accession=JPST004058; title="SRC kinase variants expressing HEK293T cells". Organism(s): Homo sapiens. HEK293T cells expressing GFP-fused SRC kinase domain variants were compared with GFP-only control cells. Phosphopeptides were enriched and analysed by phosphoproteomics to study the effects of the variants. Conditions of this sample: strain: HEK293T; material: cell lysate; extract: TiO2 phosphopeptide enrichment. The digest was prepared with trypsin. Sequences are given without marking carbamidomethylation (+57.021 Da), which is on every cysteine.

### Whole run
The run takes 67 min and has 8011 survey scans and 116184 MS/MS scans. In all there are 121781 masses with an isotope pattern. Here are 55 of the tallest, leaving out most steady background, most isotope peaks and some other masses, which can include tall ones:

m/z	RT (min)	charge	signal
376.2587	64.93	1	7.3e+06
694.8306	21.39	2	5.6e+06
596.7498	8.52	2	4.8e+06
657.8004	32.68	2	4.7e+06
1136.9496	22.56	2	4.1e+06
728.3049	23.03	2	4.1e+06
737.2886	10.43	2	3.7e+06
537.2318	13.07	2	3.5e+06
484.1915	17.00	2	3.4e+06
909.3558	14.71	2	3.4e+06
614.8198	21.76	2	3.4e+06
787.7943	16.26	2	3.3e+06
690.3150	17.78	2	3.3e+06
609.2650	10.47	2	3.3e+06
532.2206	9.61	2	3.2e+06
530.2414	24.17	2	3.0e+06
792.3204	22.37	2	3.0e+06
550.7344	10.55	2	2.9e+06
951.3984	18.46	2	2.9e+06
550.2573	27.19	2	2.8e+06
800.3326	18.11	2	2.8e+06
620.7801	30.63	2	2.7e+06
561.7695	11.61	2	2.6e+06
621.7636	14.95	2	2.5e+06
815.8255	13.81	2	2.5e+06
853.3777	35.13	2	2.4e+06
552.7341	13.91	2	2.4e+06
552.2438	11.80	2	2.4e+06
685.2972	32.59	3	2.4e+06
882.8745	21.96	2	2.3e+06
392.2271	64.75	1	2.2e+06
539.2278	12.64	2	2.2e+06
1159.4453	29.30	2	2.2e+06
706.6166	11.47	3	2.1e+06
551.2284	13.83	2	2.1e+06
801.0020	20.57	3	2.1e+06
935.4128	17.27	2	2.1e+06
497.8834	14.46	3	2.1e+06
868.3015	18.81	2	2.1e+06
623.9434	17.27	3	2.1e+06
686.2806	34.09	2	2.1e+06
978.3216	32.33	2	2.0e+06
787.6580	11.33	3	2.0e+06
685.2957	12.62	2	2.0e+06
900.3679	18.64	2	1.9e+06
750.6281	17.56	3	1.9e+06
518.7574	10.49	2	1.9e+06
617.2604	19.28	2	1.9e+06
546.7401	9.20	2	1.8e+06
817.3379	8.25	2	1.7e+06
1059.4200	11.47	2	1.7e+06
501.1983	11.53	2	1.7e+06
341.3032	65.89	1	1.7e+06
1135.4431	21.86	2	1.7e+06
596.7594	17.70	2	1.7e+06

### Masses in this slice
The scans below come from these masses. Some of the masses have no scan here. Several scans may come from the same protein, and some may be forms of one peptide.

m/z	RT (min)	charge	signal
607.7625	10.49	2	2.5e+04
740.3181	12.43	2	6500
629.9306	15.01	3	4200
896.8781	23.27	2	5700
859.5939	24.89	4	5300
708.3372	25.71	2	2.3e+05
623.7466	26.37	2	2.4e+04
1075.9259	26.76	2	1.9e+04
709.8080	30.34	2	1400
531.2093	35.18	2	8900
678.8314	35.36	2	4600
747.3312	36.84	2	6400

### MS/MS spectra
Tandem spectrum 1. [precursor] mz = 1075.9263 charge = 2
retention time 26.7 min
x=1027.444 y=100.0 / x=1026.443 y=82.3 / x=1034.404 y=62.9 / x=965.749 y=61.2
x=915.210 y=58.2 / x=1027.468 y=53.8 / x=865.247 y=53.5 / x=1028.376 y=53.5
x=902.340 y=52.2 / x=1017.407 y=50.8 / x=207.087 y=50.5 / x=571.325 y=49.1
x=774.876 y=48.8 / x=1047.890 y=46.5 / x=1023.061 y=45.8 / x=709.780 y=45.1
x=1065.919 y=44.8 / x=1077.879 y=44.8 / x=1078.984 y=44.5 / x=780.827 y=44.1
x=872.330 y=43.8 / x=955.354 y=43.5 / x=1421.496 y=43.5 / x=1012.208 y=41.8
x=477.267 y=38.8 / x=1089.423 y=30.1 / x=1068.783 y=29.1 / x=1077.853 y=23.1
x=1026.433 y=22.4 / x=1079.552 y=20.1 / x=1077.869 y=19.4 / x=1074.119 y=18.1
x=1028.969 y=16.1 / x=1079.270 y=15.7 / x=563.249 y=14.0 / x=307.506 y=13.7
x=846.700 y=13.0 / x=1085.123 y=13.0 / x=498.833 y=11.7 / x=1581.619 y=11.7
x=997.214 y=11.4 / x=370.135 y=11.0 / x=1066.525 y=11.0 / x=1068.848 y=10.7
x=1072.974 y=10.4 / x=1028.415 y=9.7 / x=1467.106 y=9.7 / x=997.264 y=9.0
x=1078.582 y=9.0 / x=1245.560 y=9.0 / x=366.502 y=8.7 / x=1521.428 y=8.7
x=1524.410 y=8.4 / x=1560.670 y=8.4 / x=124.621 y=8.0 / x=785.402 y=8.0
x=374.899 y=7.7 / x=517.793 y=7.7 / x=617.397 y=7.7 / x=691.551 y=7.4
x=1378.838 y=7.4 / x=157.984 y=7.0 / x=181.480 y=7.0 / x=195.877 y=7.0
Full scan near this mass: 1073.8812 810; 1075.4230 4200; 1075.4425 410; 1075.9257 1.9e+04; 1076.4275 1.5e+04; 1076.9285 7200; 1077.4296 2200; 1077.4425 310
Peak assignments:
mz,ion
902.340,y7
1581.619,y13
1034.404,b10
1017.407,b10-17
Rank 1: TAQDPGIS(ph)PSQSLCAES(ph)SR - 10%; alternatively TAQDPGIS(ph)PSQSLCAESS(ph)R - 10%; alternatively T(ph)AQDPGISPSQSLCAESS(ph)R - 10%; alternatively T(ph)AQDPGISPSQSLCAES(ph)SR - 10%; alternatively another sequence or form - 60%

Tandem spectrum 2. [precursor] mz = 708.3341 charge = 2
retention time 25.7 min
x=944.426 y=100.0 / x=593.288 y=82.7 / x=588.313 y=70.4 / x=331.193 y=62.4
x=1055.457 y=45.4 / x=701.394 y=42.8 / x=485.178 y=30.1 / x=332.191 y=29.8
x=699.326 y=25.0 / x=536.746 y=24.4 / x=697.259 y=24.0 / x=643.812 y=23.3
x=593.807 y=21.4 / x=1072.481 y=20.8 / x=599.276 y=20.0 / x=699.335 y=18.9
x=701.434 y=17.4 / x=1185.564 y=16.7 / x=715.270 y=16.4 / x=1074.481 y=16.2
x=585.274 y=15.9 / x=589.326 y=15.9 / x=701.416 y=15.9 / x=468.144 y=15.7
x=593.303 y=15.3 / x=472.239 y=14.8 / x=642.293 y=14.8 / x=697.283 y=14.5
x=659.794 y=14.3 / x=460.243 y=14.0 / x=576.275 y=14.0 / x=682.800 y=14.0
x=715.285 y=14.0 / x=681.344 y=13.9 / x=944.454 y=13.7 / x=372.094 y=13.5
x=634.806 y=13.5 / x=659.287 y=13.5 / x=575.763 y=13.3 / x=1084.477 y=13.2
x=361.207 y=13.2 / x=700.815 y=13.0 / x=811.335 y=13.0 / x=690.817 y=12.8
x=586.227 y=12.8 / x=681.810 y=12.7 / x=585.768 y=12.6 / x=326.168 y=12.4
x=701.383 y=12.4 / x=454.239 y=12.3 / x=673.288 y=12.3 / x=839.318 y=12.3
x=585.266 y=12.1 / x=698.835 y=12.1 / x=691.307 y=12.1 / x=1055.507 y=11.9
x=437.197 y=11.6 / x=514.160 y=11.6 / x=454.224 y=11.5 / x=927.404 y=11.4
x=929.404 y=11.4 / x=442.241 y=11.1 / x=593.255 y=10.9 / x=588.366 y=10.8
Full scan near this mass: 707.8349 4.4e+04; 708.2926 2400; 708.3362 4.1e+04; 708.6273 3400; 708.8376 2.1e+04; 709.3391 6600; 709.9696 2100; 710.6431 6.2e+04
Peak assignments:
mz,ion
332.191,y3 +NAK
588.313,y5 +QQ
701.394,y6 +L
944.426,y7 +Y(ph)
1072.481,y8 +Q
536.746,y8^2+
1185.564,y9 +L
593.288,y9^2+
643.812,y10^2+ +T
472.239,b4
715.270,b5 +Y(ph)
1084.477,b8 +LQQ
442.241,y4-18
927.404,y7-17
1055.457,y8-17
634.806,y10-18^2+
326.168,b3-18
454.224,b4-18
697.259,b5-18
811.335,b6-17
699.326,parent-18^2+
372.094,int QY(ph)
485.178,int LQY(ph)
586.227,int TLQY(ph)
Rank 1: ETLQY(ph)LQQNAK - 99%

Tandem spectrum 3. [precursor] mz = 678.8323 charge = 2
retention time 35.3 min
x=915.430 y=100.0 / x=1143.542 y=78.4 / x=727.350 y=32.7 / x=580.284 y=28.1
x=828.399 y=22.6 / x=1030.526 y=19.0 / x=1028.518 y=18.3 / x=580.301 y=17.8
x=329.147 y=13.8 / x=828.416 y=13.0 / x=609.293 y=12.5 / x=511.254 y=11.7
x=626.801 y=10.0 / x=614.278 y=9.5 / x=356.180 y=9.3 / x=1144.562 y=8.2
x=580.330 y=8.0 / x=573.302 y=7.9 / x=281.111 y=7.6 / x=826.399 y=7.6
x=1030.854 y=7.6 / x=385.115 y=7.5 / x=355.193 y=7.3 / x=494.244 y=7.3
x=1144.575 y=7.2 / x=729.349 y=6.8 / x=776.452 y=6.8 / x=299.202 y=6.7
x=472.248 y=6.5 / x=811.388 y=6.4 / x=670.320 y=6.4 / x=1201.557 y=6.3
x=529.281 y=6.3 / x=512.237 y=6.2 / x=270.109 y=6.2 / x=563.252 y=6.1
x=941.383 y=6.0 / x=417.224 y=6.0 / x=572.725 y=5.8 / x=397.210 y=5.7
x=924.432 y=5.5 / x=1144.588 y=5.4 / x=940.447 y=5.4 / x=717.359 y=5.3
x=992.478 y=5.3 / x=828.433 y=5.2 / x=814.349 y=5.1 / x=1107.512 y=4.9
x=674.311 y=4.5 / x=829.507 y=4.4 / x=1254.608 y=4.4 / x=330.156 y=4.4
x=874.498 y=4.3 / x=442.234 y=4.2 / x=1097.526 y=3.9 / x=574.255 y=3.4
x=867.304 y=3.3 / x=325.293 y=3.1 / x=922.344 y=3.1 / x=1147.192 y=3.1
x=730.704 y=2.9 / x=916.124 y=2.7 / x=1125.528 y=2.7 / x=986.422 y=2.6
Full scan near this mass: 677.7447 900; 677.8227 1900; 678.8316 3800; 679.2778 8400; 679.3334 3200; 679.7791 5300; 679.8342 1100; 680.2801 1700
Peak assignments:
mz,ion
417.224,y3 +QNR
580.284,y4 +Y
727.350,y5 +F
828.399,y6 +T
915.430,y7 +S
1028.518,y8 +L
1143.542,y9 +D
329.147,b3 +NVD
442.234,b4 +L
940.447,b8
563.252,y4-17
811.388,y6-17
1125.528,y9-18
511.254,b5-18
512.237,b5-17
670.320,parent-17^2+
Rank 1: NVDLSTFYQNR - 99%

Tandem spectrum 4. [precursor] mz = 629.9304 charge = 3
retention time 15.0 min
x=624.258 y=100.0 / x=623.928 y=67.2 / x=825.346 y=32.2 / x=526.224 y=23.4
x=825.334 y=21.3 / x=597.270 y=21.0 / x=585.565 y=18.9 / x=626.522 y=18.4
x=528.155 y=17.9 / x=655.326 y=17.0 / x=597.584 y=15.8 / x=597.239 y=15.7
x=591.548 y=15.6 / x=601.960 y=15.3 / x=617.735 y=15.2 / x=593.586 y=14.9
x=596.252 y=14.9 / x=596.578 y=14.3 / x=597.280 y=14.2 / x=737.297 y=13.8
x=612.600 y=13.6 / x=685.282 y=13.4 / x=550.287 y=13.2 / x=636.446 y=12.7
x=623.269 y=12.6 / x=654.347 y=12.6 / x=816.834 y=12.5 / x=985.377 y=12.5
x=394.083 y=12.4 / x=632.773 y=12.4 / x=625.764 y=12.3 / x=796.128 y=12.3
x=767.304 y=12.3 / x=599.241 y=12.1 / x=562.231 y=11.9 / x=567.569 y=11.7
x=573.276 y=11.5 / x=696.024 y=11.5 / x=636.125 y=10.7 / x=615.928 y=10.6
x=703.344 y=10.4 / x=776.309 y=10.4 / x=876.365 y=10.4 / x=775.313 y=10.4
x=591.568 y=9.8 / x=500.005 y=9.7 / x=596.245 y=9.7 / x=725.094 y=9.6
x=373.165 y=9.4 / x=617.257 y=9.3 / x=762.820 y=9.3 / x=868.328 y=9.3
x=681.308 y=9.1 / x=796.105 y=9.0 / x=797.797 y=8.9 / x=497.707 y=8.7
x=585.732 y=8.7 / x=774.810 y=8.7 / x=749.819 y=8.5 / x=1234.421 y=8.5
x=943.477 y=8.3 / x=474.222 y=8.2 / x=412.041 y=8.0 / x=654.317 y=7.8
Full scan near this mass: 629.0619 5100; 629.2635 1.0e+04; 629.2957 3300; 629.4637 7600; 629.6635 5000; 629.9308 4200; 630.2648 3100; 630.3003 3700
Peak assignments:
mz,ion
617.735,y9^2+
774.810,y12^2+ +GEK
825.334,y13^2+ +T
596.245,y14^3+ +H
526.224,b5
654.317,b6 +K
497.707,b8^2+ +PY(ph)
562.231,b9^2+ +E
762.820,b12^2+ +CIQ
876.365,y7-18
737.297,y11-18^2+
816.834,y13-17^2+
597.270,parent-98^3+
623.928,parent-18^3+
624.258,parent-17^3+
596.578,y14^3+ M+1
775.313,y12^2+ M+1
Rank 1: THTGEKPY(ph)ECIQCGK - 95%

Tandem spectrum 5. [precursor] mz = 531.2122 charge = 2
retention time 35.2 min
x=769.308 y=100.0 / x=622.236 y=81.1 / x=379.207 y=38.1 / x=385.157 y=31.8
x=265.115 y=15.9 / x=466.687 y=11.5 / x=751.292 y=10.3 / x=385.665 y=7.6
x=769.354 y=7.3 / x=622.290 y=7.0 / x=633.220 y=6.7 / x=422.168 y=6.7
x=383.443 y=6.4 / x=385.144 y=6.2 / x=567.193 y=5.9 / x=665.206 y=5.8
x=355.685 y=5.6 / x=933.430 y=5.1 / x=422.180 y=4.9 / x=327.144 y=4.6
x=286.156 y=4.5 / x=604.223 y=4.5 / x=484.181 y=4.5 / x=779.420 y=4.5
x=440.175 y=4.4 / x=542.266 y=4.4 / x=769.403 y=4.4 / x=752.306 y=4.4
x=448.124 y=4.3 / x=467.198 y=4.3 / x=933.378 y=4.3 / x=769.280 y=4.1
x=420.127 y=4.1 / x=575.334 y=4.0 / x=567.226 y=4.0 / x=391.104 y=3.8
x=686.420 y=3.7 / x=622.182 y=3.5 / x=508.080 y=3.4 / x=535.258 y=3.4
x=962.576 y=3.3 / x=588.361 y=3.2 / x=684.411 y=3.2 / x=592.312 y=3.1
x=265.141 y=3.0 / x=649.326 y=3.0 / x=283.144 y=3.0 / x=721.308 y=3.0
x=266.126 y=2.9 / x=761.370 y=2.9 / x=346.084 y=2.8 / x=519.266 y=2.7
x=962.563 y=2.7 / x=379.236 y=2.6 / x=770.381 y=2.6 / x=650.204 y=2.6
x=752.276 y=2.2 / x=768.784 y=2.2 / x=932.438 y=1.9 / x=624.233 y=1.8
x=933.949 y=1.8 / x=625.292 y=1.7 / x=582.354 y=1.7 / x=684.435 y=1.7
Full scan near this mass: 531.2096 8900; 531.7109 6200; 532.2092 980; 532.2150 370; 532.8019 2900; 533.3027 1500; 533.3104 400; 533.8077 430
Peak assignments:
mz,ion
379.207,y3 +GFR
622.236,y4 +Y(ph)
769.308,y5 +F
385.157,y5^2+
466.687,y6^2+ +Y
440.175,b3 +EYF
604.223,y4-18
752.276,y5-17
422.168,b3-18
665.206,b4-18
265.115,a2
391.104,int FY(ph)
448.124,int FY(ph)G
Rank 1: EYFY(ph)GFR - 99%

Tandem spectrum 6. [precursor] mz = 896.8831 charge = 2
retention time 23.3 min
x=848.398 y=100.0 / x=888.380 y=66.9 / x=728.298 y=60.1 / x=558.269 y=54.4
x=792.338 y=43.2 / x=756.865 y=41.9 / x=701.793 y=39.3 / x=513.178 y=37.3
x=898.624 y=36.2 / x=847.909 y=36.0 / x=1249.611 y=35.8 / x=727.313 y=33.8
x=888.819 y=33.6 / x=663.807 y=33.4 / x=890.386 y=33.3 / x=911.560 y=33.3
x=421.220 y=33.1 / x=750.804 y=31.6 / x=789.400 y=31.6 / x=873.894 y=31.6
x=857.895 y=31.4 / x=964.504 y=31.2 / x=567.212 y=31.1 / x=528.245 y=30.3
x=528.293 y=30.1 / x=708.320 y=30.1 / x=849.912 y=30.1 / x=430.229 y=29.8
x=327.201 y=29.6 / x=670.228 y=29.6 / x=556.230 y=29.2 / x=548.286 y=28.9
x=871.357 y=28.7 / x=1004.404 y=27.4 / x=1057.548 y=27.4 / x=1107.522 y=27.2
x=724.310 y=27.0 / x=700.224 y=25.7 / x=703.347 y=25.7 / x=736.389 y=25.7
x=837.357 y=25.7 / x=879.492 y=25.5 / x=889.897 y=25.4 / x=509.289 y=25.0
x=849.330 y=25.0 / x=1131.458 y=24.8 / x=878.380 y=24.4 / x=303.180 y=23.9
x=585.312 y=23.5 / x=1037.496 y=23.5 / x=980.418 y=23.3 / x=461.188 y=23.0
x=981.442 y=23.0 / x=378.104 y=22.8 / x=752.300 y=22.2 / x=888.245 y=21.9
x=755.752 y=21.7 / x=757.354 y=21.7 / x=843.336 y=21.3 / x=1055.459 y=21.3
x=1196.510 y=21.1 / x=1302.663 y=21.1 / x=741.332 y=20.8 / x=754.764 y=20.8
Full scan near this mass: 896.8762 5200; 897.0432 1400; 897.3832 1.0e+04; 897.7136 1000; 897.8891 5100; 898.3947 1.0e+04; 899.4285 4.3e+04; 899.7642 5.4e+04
Peak assignments:
mz,ion
548.286,y5
430.229,y8-17^2+
847.909,parent-98^2+
888.380,parent-17^2+
Rank 1: QAY(ph)TGN(deam)NSSQIQAAMK - 30%; alternatively QAY(ph)TGNN(deam)SSQIQAAMK - 20%; alternatively another sequence or form - 50%

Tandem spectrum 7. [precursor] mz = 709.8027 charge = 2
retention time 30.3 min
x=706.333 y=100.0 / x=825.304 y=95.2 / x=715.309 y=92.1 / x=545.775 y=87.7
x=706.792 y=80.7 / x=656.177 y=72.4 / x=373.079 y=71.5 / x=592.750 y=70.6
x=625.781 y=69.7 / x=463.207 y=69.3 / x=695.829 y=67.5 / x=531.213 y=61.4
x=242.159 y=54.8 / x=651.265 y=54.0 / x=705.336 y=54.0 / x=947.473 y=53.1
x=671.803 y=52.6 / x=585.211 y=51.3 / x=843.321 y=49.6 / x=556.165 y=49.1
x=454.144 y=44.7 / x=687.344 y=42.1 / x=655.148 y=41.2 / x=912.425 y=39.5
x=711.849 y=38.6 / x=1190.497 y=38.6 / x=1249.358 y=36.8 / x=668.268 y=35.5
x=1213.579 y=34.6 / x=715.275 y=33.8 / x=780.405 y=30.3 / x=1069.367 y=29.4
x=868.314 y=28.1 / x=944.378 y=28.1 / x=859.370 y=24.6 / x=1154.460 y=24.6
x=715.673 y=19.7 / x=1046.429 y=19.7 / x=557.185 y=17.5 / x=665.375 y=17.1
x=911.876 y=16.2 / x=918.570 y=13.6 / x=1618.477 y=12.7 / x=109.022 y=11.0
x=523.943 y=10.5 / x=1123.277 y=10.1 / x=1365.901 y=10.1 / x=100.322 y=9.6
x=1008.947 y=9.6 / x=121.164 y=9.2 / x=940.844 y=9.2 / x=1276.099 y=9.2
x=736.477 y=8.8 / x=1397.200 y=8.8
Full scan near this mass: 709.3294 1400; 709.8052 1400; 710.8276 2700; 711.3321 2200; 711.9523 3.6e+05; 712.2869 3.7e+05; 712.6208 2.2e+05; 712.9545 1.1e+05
Peak assignments:
mz,ion
463.207,y3 +CQR
705.336,y5 +EL
947.473,y7 +EI
1190.497,y8 +Y(ph)
843.321,b6
454.144,b3-18
825.304,b6-18
Rank 1: EVY(ph)EIELCQR - 99%

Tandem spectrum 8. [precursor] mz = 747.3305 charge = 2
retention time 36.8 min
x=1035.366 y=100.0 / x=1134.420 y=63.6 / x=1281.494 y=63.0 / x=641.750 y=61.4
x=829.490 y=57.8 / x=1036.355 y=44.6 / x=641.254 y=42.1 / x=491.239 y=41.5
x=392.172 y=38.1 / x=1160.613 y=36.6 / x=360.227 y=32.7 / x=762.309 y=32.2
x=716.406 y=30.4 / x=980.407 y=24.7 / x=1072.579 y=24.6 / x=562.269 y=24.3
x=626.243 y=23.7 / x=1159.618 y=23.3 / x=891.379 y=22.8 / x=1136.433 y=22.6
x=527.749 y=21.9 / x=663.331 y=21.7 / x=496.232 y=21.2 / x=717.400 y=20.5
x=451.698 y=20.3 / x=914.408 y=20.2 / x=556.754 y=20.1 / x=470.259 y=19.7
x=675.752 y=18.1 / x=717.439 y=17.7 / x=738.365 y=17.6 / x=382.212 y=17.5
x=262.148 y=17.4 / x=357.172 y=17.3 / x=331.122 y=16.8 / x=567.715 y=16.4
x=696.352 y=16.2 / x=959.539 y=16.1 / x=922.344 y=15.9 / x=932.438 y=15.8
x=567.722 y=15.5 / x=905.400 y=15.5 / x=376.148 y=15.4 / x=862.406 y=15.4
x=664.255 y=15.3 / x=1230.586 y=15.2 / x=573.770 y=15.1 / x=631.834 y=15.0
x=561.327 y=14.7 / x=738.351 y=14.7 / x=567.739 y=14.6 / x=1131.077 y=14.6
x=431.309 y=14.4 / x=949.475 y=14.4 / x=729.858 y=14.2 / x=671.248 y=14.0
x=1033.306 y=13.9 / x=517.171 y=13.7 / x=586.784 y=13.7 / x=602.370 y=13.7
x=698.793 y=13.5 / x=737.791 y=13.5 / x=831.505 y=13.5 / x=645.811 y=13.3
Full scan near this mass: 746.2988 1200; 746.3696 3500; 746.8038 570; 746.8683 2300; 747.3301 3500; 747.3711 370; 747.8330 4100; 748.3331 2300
Peak assignments:
mz,ion
392.172,y3 +GCR
491.239,y4 +V
562.269,y5 +A
1035.366,y8 +DDY(ph)
1134.420,y9 +V
567.715,y9^2+
1281.494,y10 +F
641.254,y10^2+
360.227,b3 +VIF
641.750,y10^2+ M+1
Rank 1: VIFVDDY(ph)AVGCR - 99%

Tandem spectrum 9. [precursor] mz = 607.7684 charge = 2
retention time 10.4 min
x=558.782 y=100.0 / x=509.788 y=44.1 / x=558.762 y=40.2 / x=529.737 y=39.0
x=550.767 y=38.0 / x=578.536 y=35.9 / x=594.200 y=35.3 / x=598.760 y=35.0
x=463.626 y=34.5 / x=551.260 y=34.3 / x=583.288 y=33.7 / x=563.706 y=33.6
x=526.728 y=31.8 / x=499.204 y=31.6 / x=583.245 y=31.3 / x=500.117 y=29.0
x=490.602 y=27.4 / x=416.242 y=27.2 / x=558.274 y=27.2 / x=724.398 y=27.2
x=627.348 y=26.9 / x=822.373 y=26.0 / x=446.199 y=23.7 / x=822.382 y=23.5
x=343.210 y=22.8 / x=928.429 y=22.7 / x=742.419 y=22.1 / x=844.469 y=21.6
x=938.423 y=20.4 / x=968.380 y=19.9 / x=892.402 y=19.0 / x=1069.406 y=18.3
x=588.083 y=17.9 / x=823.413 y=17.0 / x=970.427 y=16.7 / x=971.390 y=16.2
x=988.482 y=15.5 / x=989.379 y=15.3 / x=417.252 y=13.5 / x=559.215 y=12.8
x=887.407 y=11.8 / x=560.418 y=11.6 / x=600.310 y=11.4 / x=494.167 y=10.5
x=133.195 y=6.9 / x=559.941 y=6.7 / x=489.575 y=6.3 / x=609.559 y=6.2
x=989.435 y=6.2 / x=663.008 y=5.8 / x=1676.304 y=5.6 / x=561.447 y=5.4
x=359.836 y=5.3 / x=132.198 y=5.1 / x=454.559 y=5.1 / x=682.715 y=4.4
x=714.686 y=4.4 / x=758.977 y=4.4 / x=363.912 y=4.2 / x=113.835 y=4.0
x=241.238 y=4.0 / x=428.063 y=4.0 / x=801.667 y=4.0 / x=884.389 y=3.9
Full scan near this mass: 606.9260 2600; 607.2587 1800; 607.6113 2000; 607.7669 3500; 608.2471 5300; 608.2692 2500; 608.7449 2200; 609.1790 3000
Peak assignments:
mz,ion
416.242,y4
583.245,y5 +S(ph)
822.373,y8 +PAA
989.379,y9 +S(ph)
627.348,y7-98
724.398,y8-98
446.199,y9-98^2+
1069.406,y10-17
970.427,b10-98
558.782,parent-98^2+
598.760,parent-18^2+
Rank 1: KPS(ph)PAAS(ph)PATK - 60%; alternatively KPS(ph)PAASPAT(ph)K - 35%

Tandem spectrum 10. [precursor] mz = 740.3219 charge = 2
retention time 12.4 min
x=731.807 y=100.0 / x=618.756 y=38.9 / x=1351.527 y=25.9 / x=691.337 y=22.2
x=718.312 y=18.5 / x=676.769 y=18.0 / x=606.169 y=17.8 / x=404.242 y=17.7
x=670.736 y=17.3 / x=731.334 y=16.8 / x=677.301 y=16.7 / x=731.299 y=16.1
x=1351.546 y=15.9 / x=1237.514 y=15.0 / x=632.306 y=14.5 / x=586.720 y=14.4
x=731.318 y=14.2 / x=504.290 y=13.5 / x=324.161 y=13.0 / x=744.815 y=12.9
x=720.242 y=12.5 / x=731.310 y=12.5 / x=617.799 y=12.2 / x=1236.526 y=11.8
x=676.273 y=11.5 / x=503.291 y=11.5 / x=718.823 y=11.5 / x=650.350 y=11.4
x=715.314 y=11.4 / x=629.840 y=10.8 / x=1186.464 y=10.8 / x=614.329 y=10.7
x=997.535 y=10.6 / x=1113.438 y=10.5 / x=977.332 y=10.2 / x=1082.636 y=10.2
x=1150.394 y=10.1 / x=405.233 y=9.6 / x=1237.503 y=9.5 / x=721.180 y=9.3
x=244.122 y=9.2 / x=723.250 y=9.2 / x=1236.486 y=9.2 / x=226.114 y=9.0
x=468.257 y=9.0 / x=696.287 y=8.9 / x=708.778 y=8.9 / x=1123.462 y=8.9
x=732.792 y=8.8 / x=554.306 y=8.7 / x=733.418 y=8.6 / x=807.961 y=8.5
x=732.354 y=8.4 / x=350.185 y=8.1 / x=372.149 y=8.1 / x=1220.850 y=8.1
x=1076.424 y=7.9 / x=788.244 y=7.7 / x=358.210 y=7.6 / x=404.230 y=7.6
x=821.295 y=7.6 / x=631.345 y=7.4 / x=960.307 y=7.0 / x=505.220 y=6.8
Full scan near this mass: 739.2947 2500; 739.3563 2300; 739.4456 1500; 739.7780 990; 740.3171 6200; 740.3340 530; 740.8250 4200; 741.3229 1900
Peak assignments:
mz,ion
404.230,y3 +QTR
503.291,y4 +V
631.345,y5 +Q
1236.526,y9
618.756,y9^2+
1351.527,y10 +N(deam)
676.273,y10^2+
977.332,b7
1076.424,b8 +V
614.329,y5-17
960.307,b7-17
1186.464,b9-18
691.337,parent-98^2+
731.310,parent-18^2+
731.807,parent-17^2+
676.769,y10^2+ M+1
Rank 1: KN(deam)CTY(ph)TQVQTR - 35%; alternatively another sequence or form - 65%

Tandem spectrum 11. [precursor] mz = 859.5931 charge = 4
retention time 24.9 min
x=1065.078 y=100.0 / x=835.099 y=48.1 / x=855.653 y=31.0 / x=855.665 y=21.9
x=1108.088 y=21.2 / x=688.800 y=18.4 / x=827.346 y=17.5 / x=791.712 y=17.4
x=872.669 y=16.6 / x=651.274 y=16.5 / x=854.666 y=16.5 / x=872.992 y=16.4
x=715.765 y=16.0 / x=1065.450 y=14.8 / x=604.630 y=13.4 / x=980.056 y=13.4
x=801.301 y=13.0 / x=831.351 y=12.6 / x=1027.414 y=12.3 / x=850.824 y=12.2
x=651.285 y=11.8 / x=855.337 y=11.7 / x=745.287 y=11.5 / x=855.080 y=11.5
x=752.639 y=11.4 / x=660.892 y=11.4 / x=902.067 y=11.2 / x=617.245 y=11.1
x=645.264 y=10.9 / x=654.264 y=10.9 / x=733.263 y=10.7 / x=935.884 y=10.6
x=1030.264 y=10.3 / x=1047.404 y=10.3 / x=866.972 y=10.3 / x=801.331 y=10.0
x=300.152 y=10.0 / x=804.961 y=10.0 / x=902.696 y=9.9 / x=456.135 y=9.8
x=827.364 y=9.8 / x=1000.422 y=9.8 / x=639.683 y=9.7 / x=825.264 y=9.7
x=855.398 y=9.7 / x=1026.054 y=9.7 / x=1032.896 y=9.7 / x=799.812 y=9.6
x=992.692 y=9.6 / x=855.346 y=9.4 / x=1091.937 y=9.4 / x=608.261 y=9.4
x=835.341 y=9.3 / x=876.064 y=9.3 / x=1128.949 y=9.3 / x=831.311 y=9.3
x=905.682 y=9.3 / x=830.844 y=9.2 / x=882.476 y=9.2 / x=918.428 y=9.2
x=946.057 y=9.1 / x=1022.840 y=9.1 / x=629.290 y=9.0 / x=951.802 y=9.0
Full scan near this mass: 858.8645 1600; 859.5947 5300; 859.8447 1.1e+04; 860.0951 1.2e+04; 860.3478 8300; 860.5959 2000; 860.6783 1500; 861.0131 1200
Peak assignments: none made
Rank 1: unidentified

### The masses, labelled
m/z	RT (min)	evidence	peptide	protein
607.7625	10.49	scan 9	KPS(ph)PAAS(ph)PATK (site uncertain)	MICALL1
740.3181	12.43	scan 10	KN(deam)CTY(ph)TQVQTR (only a guess)	TCEA1 (or a close relative), if the peptide is right
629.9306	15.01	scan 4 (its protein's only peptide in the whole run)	THTGEKPY(ph)ECIQCGK	ZNF37A (or a close relative) (rests on one peptide)
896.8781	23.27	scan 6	QAY(ph)TGN(deam)NSSQIQAAMK (only a guess)	TOMM70, if the peptide is right
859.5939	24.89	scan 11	unassigned	-
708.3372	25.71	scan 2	ETLQY(ph)LQQNAK	TUBGCP2
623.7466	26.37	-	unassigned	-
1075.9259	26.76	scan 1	TAQDPGIS(ph)PSQSLCAES(ph)SR (only a guess)	CCM2, if the peptide is right
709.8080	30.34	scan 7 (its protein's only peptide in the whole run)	EVY(ph)EIELCQR	ZNF383 (rests on one peptide)
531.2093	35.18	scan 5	EYFY(ph)GFR	CLP1
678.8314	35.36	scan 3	NVDLSTFYQNR	TOMM70
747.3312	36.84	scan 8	VIFVDDY(ph)AVGCR	BIRC6